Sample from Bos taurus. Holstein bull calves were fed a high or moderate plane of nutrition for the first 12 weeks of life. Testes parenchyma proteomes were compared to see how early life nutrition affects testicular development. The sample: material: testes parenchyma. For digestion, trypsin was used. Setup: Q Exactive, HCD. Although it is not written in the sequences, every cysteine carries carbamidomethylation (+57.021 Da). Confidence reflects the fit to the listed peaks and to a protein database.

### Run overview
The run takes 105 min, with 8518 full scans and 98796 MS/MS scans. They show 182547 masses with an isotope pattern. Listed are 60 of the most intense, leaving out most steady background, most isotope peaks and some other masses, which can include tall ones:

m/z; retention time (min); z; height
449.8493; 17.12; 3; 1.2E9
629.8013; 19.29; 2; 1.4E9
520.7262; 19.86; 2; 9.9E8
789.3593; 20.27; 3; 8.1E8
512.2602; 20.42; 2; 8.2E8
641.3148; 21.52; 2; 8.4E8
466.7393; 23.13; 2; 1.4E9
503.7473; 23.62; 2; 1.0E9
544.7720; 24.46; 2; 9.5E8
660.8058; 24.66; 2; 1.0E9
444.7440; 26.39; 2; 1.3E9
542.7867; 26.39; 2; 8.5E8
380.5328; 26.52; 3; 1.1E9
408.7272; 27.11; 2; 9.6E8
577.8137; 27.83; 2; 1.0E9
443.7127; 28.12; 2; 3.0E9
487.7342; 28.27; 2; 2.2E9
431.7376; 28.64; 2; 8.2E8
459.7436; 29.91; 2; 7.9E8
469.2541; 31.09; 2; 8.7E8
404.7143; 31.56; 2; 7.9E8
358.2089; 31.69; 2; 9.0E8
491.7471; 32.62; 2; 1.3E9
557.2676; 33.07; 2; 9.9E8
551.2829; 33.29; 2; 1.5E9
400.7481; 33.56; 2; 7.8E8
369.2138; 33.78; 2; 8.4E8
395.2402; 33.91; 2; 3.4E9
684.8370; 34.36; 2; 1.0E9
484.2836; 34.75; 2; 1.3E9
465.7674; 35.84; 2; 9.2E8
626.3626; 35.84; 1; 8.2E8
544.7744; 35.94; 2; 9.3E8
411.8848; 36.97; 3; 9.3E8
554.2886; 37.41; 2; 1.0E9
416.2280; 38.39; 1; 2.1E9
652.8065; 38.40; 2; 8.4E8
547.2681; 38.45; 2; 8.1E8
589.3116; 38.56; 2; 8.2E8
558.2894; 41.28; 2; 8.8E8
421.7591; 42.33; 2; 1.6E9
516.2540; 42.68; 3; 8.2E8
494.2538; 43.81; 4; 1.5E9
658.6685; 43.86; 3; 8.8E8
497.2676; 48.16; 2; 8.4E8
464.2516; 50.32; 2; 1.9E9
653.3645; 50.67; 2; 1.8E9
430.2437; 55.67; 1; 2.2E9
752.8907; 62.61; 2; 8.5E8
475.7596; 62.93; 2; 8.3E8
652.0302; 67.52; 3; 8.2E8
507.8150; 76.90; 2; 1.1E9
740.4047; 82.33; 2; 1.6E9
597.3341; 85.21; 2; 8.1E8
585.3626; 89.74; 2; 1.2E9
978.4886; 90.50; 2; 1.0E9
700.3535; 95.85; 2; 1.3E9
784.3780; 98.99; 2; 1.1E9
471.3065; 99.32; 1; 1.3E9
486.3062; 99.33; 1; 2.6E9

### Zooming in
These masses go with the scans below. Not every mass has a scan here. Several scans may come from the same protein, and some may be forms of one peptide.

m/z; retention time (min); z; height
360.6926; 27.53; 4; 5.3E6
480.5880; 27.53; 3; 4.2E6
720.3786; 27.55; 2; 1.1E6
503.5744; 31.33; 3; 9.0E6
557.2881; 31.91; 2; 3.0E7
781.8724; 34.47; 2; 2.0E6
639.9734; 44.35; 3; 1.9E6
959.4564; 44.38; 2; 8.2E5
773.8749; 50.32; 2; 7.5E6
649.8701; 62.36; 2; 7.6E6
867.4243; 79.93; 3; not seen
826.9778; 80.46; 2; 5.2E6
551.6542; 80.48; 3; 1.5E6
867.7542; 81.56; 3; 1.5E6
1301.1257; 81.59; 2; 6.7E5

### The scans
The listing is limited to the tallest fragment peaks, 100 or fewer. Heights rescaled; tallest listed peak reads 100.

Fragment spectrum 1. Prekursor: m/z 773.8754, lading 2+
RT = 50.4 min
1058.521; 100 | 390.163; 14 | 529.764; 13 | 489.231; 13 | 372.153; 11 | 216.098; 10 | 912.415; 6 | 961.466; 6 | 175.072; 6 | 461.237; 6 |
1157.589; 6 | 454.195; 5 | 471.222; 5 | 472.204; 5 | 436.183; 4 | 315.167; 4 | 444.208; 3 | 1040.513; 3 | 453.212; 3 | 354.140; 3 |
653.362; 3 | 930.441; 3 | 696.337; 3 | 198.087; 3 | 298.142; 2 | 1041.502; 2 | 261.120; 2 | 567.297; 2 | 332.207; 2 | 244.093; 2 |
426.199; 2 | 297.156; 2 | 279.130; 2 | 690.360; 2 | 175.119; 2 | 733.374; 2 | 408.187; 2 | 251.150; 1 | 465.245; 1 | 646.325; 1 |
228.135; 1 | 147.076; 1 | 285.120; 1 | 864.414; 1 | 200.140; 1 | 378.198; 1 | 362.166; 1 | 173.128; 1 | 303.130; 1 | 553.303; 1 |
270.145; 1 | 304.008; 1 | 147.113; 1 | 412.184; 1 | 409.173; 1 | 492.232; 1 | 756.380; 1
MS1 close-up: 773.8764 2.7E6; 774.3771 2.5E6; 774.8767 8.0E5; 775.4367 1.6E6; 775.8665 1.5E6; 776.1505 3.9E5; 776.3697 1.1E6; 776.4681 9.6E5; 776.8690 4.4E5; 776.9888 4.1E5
Fragment ions: {"147.113": "y1", "492.232": "y4", "733.374": "y6", "864.414": "y7", "961.466": "y8", "1058.521": "y9", "529.764": "y9++", "1157.589": "y10", "175.072": "b2", "390.163": "b4", "489.231": "b5", "1040.513": "y9-H2O", "1041.502": "y9-NH3", "244.093": "b3-H2O", "372.153": "b4-H2O", "471.222": "b5-H2O", "472.204": "b5-NH3", "147.076": "a2", "362.166": "a4", "461.237": "a5", "198.087": "internal-SQ-H2O", "200.140": "internal-QV-CO", "216.098": "internal-SQ", "228.135": "internal-QV", "285.120": "internal-SSQ-H2O", "297.156": "internal-SQV-H2O", "303.130": "internal-SSQ", "315.167": "internal-SQV", "567.297": "internal-PPMLQ", "696.337": "internal-PPMLQE"}
Possible sequences:
1) SSSQVPPMLQETDK, probability 99%
Source protein: Metadherin (MTDH, Q24JZ4)

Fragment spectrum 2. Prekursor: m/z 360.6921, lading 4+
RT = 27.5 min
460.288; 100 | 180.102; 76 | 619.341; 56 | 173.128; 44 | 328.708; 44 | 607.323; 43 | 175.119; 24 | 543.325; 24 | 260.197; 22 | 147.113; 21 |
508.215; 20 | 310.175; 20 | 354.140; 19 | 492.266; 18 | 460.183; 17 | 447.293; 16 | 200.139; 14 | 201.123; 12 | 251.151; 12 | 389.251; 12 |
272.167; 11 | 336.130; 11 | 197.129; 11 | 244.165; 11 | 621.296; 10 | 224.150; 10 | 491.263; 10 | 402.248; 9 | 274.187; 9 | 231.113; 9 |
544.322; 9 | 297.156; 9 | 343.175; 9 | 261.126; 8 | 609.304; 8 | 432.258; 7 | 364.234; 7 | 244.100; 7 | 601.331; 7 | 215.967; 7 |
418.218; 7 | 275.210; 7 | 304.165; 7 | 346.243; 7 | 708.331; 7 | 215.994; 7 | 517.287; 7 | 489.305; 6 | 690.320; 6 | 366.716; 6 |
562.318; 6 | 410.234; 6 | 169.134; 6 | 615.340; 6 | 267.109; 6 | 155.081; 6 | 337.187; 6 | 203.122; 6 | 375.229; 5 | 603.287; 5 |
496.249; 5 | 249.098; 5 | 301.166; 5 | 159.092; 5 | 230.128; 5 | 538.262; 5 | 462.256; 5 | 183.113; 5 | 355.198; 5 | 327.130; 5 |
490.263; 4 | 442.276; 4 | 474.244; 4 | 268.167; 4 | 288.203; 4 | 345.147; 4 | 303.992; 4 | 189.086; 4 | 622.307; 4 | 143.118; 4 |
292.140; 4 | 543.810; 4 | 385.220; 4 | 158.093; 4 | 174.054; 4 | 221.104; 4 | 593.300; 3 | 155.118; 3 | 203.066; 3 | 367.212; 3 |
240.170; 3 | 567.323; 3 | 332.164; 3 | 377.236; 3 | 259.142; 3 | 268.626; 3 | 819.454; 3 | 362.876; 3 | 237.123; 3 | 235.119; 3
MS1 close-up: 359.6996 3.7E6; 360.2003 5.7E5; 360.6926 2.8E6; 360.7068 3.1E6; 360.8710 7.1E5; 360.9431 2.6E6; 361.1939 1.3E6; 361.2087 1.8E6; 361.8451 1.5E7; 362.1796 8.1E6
Fragment ions: {"147.113": "y1", "275.210": "y2", "346.243": "y3", "447.293": "y4", "224.150": "y4++", "562.318": "y5", "619.341": "y6", "310.175": "y6++", "366.716": "y7++", "819.454": "y8", "410.234": "y8++", "543.810": "y11++", "362.876": "y11+++", "354.140": "b3", "508.215": "b5", "621.296": "b6", "708.331": "b7", "601.331": "y6-H2O", "301.166": "y6-H2O++", "336.130": "b3-H2O", "603.287": "b6-H2O", "690.320": "b7-H2O", "189.086": "a2", "593.300": "a6", "268.167": "internal-PGL", "292.140": "internal-HPG", "355.198": "internal-PGLS"}
Possible sequences:
1) SEHPGLSIGDTAKK, probability 99%
Source protein: High mobility group protein B2 (HMGB2, P40673)

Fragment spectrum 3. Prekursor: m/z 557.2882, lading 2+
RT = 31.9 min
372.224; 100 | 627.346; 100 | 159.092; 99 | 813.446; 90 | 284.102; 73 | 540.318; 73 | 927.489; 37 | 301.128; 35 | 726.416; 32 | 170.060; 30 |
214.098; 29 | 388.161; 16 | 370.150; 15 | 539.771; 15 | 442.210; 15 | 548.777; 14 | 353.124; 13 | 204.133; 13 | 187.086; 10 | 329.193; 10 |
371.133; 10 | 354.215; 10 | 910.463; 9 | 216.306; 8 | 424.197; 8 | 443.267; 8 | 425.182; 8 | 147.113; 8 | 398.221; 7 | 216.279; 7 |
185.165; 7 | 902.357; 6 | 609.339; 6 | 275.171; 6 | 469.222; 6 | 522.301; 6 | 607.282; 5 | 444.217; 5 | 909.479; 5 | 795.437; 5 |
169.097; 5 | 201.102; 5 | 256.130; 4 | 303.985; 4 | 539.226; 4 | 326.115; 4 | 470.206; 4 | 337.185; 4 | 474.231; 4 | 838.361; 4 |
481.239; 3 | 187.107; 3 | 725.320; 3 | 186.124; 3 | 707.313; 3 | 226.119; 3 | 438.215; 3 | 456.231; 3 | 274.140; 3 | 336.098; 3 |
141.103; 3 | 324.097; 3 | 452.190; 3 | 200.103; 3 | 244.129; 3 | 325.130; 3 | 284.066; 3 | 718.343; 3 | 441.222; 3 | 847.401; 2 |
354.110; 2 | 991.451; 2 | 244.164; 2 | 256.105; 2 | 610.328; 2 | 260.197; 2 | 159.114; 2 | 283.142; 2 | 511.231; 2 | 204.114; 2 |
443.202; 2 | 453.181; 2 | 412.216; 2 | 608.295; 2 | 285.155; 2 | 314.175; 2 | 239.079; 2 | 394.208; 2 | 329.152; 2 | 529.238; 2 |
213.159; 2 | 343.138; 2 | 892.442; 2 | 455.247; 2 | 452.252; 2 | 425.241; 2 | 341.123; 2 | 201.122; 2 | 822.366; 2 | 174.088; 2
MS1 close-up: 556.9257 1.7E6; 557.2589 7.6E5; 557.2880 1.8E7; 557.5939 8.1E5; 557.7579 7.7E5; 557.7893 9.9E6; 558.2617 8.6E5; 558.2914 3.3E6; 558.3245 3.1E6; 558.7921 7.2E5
Fragment ions: {"147.113": "y1", "204.133": "y2", "275.171": "y3", "372.224": "y4", "540.318": "y6", "627.346": "y7", "314.175": "y7++", "726.416": "y8", "813.446": "y9", "927.489": "y10", "301.128": "b2", "388.161": "b3", "186.124": "y2-H2O", "187.107": "y2-NH3", "354.215": "y4-H2O", "609.339": "y7-H2O", "795.437": "y9-H2O", "398.221": "y9-H2O++", "909.479": "y10-H2O", "910.463": "y10-NH3", "455.247": "y10-H2O++", "284.102": "b2-NH3", "370.150": "b3-H2O", "371.133": "b3-NH3", "469.222": "b4-H2O", "470.206": "b4-NH3", "725.320": "b7-NH3", "548.777": "p-NH3++", "141.103": "internal-PA-CO", "169.097": "internal-PA", "226.119": "internal-PAG", "256.130": "internal-SPA", "274.140": "internal-SVS", "337.185": "internal-PAPA", "394.208": "internal-PAPAG", "159.092": "W immonium"}
Possible sequences:
1) WNSVSPAPAGK, probability 99%
Source protein: Metadherin (MTDH, Q24JZ4)
Looks chimeric with: IFRDGEESGAYDGPR (3+, m/z 556.93): y3 329.193, y4 444.217, y5 607.282, b9 991.451

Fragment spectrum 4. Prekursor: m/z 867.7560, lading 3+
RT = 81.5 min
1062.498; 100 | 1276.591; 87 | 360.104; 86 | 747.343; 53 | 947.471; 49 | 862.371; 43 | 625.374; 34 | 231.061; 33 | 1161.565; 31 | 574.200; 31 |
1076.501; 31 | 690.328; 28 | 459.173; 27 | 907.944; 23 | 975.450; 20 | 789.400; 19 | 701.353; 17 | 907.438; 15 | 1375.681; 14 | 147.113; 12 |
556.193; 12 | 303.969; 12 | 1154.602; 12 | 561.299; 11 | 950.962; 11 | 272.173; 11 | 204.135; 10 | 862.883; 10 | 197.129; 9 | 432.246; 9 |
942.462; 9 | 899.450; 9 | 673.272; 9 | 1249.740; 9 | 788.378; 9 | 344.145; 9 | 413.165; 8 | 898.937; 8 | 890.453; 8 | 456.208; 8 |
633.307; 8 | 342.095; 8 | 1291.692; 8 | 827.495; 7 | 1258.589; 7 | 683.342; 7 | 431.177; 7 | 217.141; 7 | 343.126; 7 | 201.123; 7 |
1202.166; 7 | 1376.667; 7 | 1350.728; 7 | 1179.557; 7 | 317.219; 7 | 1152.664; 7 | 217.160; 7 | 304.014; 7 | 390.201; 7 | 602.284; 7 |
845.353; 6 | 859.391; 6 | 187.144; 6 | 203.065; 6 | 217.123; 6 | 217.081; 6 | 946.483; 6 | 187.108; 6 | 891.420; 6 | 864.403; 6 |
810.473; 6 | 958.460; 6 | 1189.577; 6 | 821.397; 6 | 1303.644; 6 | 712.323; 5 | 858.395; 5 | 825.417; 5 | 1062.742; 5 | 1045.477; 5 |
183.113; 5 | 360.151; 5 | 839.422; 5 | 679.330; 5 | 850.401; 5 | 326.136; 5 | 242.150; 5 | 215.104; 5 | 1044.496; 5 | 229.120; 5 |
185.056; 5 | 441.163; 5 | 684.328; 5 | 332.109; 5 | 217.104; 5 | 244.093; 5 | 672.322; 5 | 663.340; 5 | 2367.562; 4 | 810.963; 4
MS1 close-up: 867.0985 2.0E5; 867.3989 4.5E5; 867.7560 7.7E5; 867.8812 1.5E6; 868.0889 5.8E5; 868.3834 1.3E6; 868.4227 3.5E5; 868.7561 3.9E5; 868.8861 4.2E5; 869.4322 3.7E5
Fragment ions: {"147.113": "y1", "390.201": "y3", "633.307": "y5", "690.328": "y6", "747.343": "y7", "862.371": "y8", "975.450": "y9", "1076.501": "y10", "1189.577": "y11", "1303.644": "y12", "907.438": "y17++", "950.962": "y18++", "602.284": "b6", "701.353": "b7", "788.378": "b8", "942.462": "b10", "672.322": "y6-H2O", "845.353": "y8-NH3", "821.397": "y15-H2O++", "850.401": "y16-NH3++", "898.937": "y17-NH3++", "343.126": "b4-H2O", "456.208": "b5-H2O", "683.342": "b7-H2O", "684.328": "b7-NH3", "907.944": "y17++ isotope"}
Possible sequences:
1) GDSTLQVSPGLNENLTIN(+0.98)GGGWNEK, probability 99%
Source protein: Metadherin (MTDH, Q24JZ4)

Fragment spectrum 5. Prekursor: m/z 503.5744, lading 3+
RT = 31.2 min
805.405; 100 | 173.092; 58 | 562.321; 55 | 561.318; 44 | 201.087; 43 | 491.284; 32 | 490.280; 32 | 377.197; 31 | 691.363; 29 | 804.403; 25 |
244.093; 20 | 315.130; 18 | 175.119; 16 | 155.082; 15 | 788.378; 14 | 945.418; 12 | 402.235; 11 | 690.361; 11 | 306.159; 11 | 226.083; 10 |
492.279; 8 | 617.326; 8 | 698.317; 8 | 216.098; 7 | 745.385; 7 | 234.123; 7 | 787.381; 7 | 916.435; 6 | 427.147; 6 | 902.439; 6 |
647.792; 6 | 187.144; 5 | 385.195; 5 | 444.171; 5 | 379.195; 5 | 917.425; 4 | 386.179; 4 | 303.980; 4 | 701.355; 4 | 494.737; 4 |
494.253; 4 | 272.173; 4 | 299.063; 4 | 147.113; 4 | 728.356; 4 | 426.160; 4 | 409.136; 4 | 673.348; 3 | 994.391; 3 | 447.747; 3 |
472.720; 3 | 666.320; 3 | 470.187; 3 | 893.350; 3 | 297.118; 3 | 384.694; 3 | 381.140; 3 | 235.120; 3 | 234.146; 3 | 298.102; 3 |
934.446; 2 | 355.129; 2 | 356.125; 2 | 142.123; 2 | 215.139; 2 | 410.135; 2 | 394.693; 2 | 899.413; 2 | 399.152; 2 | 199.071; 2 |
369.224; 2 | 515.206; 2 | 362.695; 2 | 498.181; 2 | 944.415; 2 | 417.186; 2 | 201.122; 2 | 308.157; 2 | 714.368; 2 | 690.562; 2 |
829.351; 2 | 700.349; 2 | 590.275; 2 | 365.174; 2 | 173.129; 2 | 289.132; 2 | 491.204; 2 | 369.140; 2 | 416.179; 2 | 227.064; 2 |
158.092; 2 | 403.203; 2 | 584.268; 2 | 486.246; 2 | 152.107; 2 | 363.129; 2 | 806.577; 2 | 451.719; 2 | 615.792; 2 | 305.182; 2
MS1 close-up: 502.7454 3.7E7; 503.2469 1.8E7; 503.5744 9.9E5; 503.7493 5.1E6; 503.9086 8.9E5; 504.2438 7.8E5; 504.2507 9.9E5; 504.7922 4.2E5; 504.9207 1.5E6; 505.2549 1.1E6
Fragment ions: none
Possible sequences: unknown
Several fragments fit a peptide of similar m/z: AENEALAMR (2+, m/z 502.74): y1 175.119, b2 201.087, y2 306.159, b3 315.130, y3 377.197, b4 444.171, y4 490.280, b5 515.206, y5 561.318, y6 690.361, y7 804.403

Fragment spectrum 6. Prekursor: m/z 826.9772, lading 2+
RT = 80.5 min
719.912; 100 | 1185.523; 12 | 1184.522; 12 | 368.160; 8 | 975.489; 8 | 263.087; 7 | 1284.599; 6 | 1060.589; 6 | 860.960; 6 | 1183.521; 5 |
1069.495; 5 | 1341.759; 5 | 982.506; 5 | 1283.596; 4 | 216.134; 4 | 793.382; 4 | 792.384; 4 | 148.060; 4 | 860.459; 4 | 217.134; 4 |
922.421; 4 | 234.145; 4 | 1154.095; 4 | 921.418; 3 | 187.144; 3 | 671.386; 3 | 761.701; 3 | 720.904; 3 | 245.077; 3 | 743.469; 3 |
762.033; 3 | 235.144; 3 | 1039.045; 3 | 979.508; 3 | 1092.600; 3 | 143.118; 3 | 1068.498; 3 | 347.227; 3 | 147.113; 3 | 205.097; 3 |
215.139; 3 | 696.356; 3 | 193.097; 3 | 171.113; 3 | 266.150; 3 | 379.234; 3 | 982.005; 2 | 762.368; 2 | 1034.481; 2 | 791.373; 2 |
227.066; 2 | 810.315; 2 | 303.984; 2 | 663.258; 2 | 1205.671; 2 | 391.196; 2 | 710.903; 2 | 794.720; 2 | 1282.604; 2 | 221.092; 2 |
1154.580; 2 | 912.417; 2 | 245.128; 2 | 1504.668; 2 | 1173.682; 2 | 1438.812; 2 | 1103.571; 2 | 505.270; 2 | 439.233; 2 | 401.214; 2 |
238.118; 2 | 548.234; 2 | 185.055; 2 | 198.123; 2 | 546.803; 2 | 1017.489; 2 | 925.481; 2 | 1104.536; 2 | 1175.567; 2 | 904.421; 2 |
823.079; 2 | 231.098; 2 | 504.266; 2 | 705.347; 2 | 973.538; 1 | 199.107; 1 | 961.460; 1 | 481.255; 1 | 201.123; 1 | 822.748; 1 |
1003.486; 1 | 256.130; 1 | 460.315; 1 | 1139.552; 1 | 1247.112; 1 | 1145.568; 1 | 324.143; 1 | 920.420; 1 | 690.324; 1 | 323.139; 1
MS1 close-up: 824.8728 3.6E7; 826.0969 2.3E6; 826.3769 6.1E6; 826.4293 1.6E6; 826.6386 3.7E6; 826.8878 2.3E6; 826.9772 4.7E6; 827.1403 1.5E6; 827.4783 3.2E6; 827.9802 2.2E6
Fragment ions: {"147.113": "y1", "234.145": "y2", "347.227": "y3", "460.315": "y4", "743.469": "y7", "1060.589": "y10", "1173.682": "y11", "1341.759": "y13", "671.386": "y13++", "1438.812": "y14", "719.912": "y14++", "215.139": "b2", "216.134": "y2-H2O", "710.903": "y14-H2O++", "187.144": "a2", "266.150": "internal-PPA", "379.234": "internal-LPPA"}
Possible sequences:
1) TLPPAISTEPSVILSK, probability 99%
Source protein: Metadherin (MTDH, Q24JZ4)

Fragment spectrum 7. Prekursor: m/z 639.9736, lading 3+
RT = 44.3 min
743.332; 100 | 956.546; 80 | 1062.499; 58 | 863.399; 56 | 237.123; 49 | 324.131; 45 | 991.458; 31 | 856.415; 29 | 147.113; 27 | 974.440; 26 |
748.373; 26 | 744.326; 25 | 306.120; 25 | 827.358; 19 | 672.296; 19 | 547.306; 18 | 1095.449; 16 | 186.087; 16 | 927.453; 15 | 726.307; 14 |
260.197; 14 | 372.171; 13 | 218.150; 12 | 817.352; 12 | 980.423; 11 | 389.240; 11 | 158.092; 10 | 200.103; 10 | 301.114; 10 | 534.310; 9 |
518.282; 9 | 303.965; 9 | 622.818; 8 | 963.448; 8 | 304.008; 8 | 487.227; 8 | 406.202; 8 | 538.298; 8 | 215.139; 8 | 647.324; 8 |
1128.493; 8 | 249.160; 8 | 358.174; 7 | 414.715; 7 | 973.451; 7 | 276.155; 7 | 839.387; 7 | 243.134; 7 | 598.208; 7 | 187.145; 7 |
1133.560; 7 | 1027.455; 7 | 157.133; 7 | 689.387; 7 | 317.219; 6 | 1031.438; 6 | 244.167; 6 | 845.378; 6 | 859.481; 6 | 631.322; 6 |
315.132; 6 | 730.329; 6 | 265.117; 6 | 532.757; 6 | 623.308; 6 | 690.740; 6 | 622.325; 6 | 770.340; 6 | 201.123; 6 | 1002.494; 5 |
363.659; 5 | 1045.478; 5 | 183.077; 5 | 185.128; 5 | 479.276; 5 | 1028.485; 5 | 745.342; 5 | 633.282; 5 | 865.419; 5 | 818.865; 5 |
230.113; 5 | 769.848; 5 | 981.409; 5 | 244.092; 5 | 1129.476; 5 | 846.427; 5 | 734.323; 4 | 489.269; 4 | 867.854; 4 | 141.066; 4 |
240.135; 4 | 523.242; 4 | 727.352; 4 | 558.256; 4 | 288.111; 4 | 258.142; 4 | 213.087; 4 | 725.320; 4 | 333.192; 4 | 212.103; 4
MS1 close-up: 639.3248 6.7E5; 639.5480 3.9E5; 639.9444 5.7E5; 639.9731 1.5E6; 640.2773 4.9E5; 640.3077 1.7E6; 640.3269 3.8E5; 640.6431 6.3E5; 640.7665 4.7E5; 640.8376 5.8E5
Fragment ions: {"147.113": "y1", "276.155": "y2", "389.240": "y3", "518.282": "y4", "647.324": "y5", "748.373": "y6", "863.399": "y7", "991.458": "y8", "1062.499": "y9", "558.256": "b5", "672.296": "b6", "743.332": "b7", "372.171": "b7++", "856.415": "b8", "927.453": "b9", "258.142": "y2-H2O", "973.451": "y8-H2O", "974.440": "y8-NH3", "487.227": "y8-H2O++", "1045.478": "y9-NH3", "523.242": "y9-NH3++", "240.135": "b2-NH3", "725.320": "b7-H2O", "726.307": "b7-NH3", "363.659": "b7-NH3++", "839.387": "b8-NH3", "157.133": "internal-AL-CO", "185.128": "internal-AL", "200.103": "internal-AQ", "215.139": "internal-EL-CO", "243.134": "internal-EL", "244.092": "internal-QD", "315.132": "internal-QGE"}
Possible sequences:
1) KQGEDNALAQDTEELEK, probability 99%
Source protein: Metadherin (MTDH, Q24JZ4)
Looks chimeric with: NADYSYSM(+15.99)WK (2+, m/z 640.77): b2 186.087, b3 301.114, y2 333.192, y6 817.352, y7 980.423, y8 1095.449

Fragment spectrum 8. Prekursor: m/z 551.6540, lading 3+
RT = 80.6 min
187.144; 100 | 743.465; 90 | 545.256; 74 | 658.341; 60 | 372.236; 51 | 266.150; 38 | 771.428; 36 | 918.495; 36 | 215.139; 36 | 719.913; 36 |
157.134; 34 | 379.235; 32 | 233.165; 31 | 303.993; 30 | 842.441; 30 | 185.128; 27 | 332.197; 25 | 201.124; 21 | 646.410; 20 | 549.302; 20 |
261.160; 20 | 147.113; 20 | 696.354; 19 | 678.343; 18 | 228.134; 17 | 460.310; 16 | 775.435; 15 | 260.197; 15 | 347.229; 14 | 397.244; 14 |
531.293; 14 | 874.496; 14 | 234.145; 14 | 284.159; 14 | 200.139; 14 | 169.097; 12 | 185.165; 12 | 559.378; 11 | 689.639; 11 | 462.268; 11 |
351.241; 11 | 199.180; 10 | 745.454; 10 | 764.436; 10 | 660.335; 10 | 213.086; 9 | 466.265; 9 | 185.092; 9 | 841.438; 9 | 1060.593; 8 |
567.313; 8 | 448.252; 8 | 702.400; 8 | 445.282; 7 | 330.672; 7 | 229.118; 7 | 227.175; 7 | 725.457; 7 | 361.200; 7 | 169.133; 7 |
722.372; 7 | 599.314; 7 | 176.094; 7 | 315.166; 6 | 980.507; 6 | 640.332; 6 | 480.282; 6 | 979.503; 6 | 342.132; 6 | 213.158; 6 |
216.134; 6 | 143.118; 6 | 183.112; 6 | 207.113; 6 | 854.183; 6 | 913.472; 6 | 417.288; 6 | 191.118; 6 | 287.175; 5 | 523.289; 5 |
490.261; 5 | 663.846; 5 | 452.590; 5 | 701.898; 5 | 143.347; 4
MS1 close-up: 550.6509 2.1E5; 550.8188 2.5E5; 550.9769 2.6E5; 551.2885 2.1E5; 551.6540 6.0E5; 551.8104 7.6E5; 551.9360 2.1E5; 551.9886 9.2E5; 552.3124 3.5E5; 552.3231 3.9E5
The same neutral mass as scan 6, in a different charge state and at about the same time. Recurring here: scan 6's b2, y1, y2, y3, y4, y7, y10 and y14++.
Fragment ions: {"147.113": "y1", "234.145": "y2", "347.229": "y3", "460.310": "y4", "559.378": "y5", "646.410": "y6", "743.465": "y7", "372.236": "y7++", "1060.593": "y10", "719.913": "y14++", "215.139": "b2", "480.282": "b5", "216.134": "y2-H2O", "725.457": "y7-H2O", "462.268": "b5-H2O", "187.144": "a2", "266.150": "internal-PPA", "284.159": "internal-PSV", "379.235": "internal-LPPA", "397.244": "internal-PSVI", "466.265": "internal-PPAIS", "567.313": "internal-PPAIST"}
Possible sequences:
1) TLPPAISTEPSVILSK, probability 99%
Source protein: Metadherin (MTDH, Q24JZ4)

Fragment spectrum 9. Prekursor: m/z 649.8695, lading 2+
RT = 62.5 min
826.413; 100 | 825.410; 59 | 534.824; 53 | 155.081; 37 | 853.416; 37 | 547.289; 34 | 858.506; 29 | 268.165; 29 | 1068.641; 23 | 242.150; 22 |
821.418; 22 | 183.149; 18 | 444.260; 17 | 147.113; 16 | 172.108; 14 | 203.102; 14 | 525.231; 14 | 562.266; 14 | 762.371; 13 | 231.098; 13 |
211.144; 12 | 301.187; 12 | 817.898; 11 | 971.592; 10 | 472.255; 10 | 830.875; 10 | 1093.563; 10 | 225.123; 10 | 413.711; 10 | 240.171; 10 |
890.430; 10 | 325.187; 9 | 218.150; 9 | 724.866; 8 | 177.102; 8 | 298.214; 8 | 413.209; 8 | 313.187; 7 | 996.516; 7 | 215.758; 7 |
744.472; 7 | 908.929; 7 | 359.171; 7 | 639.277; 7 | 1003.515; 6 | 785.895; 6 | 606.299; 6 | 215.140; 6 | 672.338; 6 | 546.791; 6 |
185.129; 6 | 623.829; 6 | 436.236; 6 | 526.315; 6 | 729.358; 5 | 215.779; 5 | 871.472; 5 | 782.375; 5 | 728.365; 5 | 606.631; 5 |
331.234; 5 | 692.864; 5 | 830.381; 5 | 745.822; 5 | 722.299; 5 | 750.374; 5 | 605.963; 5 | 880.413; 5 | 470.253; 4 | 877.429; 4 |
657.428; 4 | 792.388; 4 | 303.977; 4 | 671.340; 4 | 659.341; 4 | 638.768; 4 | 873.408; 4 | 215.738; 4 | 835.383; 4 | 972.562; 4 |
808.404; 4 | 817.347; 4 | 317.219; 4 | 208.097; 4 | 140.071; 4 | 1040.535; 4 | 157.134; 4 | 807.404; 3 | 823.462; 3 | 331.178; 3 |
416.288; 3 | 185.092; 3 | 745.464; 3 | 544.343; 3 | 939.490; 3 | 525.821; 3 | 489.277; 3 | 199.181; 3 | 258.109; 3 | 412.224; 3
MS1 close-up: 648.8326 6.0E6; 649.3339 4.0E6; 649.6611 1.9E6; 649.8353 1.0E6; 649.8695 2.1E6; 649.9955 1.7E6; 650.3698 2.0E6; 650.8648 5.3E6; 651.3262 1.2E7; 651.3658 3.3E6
Fragment ions: {"147.113": "y1", "317.219": "y3", "416.288": "y4", "544.343": "y5", "657.428": "y6", "858.506": "y8", "971.592": "y9", "1068.641": "y10", "534.824": "y10++", "231.098": "b2", "525.821": "y10-H2O++", "526.315": "y10-NH3++", "203.102": "a2"}
Possible sequences:
1) TEPLNSLQVAVK, probability 99%
Source protein: a variant or close relative of AP-1 complex subunit beta-1 (AP2B1, Q08DS7)
Looks chimeric with: ALLLQGTDSLNR (2+, m/z 650.87): b2 185.129, b3 298.214, y4 489.277, y7 762.371, y8 890.430, y9 1003.515

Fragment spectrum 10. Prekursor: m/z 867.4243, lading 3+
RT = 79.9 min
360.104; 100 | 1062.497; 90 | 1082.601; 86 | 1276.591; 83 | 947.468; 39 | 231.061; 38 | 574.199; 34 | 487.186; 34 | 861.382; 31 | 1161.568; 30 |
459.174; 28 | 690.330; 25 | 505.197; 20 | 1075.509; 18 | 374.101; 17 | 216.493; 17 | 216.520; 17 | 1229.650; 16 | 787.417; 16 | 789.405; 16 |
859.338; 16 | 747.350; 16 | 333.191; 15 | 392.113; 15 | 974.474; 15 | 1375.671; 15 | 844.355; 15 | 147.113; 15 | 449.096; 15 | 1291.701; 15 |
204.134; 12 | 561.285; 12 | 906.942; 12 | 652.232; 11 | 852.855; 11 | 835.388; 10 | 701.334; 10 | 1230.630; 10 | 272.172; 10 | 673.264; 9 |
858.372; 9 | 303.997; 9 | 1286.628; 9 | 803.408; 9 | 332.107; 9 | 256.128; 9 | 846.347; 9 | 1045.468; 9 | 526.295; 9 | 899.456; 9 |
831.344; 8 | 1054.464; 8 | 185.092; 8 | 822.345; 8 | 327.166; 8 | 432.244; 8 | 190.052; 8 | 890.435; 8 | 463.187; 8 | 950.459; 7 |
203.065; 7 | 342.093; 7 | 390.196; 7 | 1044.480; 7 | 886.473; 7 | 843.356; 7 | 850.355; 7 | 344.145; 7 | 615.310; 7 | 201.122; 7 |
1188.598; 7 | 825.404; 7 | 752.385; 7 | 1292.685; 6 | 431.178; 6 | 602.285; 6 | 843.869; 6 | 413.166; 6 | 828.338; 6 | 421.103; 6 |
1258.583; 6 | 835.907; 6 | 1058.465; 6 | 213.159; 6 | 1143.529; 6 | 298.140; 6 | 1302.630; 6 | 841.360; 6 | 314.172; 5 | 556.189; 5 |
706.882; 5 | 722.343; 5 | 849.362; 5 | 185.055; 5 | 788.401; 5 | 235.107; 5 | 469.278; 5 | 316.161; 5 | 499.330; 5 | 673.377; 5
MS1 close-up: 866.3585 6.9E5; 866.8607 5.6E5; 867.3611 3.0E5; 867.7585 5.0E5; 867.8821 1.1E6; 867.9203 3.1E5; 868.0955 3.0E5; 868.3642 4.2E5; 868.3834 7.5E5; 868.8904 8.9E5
Compared with scan 4, this peptide measures about 1.00 Da lighter. Shared peaks include scan 4's b6, y1, y3, y6 and y7. Moved by the same mass: scan 4's y8 to 861.382, y9 to 974.474, y10 to 1075.509, y11 to 1188.598, y12 to 1302.630.
Fragment ions: {"147.113": "y1", "390.196": "y3", "690.330": "y6", "747.350": "y7", "861.382": "y8", "974.474": "y9", "1075.509": "y10", "1188.598": "y11", "1302.630": "y12", "906.942": "y17++", "950.459": "y18++", "602.285": "b6", "701.334": "b7", "844.355": "y8-NH3"}
Possible sequences:
1) GDSTLQVSPGLNENLTINGGGWNEK, probability 90%
Source protein: Metadherin (MTDH, Q24JZ4)

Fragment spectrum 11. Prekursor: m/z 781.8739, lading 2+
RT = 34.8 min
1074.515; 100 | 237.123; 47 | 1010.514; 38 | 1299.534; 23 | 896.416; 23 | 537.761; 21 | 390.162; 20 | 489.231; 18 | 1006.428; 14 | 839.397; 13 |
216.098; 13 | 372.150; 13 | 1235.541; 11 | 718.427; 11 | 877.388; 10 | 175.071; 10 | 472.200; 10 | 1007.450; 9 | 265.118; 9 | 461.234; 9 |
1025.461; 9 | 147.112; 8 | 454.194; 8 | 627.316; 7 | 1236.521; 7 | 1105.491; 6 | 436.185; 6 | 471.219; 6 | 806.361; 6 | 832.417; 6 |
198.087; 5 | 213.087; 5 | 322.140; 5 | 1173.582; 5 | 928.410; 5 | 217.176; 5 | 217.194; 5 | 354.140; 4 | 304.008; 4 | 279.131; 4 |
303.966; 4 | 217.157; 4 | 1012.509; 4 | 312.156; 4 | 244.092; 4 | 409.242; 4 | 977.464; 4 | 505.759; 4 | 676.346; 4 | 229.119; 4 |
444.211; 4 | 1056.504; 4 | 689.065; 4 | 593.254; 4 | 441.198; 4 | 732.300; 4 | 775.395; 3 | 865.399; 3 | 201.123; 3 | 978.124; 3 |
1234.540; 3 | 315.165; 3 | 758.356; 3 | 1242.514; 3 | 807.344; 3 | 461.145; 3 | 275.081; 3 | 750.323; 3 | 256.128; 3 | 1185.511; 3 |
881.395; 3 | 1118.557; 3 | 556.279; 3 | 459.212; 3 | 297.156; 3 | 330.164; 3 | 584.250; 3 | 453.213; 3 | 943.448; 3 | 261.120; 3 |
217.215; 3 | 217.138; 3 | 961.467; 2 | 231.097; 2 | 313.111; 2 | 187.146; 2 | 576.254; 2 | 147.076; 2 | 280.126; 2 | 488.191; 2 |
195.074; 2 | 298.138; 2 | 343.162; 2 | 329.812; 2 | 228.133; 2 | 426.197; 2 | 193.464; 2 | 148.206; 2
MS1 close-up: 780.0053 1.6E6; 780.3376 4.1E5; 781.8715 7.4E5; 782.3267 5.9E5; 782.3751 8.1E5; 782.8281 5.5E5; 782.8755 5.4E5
Against scan 1, the neutral mass is about 16.00 Da heavier. The peaks in common include scan 1's b2, b4, b5 and y1. Shifted by that mass, divided by the ion's charge: that scan's y8 to 977.464, y9 to 1074.515, y9++ to 537.761, y10 to 1173.582.
Fragment ions: {"147.112": "y1", "977.464": "y8", "1074.515": "y9", "537.761": "y9++", "1173.582": "y10", "175.071": "b2", "390.162": "b4", "489.231": "b5", "943.448": "b9", "1010.514": "y9-CH4SO", "1056.504": "y9-H2O", "505.759": "y9-CH4SO++", "244.092": "b3-H2O", "372.150": "b4-H2O", "471.219": "b5-H2O", "472.200": "b5-NH3", "147.076": "a2", "461.234": "a5", "297.156": "internal-SQV-H2O", "315.165": "internal-SQV"}
Possible sequences:
1) SSSQVPPM(+15.99)LQETDK, probability 90%
Source protein: Metadherin (MTDH, Q24JZ4)
Looks chimeric with: TYGGCEGPDAM(+15.99)YVK (2+, m/z 782.33): b2 265.118, b3 322.140, y3 409.242, y4 556.279, y5 627.316, y7 839.397, y8 896.416, y9 1025.461, y11 1242.514, y12 1299.534

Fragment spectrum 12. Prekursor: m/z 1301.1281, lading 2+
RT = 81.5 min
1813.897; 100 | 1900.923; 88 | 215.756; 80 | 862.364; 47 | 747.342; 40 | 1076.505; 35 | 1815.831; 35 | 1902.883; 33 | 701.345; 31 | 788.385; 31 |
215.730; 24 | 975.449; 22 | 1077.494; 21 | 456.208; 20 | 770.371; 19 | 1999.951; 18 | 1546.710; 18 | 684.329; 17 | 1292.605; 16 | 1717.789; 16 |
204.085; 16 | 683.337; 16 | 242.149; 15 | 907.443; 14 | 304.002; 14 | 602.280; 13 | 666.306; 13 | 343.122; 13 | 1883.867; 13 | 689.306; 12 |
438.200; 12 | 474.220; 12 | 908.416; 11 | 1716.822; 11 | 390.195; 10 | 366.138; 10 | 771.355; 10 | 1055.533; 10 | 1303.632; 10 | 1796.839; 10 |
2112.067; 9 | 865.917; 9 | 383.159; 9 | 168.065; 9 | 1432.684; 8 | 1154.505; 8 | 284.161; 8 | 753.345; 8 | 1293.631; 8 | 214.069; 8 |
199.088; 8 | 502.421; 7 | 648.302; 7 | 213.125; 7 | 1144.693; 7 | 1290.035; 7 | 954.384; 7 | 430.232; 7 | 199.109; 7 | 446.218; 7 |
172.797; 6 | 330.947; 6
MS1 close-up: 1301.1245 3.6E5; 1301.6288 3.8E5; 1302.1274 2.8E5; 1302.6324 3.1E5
Same neutral mass as scan 4, in a different charge state and at about the same time. The peaks in common include scan 4's b8, y3, y7, y8, y9, y10, y12 and y17++.
Fragment ions: {"390.195": "y3", "747.342": "y7", "862.364": "y8", "975.449": "y9", "1076.505": "y10", "1303.632": "y12", "1432.684": "y13", "1546.710": "y14", "1716.822": "y16", "1813.897": "y17", "907.443": "y17++", "1900.923": "y18", "1999.951": "y19", "474.220": "b5", "602.280": "b6", "701.345": "b7", "788.385": "b8", "1055.533": "b11", "1796.839": "y17-NH3", "1883.867": "y18-NH3", "343.122": "b4-H2O", "456.208": "b5-H2O", "683.337": "b7-H2O", "684.329": "b7-NH3", "770.371": "b8-H2O", "771.355": "b8-NH3", "1292.605": "p-NH3++", "242.149": "internal-LQ", "284.161": "internal-VSP", "430.232": "internal-STLQ"}
Possible sequences:
1) GDSTLQVSPGLNENLTIN(+0.98)GGGWNEK, probability 99%
Source protein: Metadherin (MTDH, Q24JZ4)

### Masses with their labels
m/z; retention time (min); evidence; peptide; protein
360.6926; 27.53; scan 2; SEHPGLSIGDTAKK; HMGB2
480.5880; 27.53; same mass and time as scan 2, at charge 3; SEHPGLSIGDTAKK; HMGB2
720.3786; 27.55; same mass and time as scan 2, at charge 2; SEHPGLSIGDTAKK; HMGB2
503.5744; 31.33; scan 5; unassigned; -
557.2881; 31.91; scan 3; WNSVSPAPAGK; MTDH
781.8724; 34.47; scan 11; SSSQVPPM(+15.99)LQETDK; MTDH
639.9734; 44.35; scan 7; KQGEDNALAQDTEELEK; MTDH
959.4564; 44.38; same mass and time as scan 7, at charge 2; KQGEDNALAQDTEELEK; MTDH
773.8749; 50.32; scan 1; SSSQVPPMLQETDK; MTDH
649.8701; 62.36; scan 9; TEPLNSLQVAVK; a variant or close relative of AP2B1
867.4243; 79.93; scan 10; GDSTLQVSPGLNENLTINGGGWNEK; MTDH
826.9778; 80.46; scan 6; TLPPAISTEPSVILSK; MTDH
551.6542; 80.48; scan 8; TLPPAISTEPSVILSK; MTDH
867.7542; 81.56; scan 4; GDSTLQVSPGLNENLTIN(+0.98)GGGWNEK; MTDH
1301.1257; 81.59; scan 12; GDSTLQVSPGLNENLTIN(+0.98)GGGWNEK; MTDH

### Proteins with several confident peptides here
- Scans 1, 3, 4, 6, 7, 8, 10, 11 and 12: 5 peptides of Metadherin (MTDH, Q24JZ4). These scans cover residues 266-290, 305-315, 452-468, 512-527 and 533-546 of its 583 residues.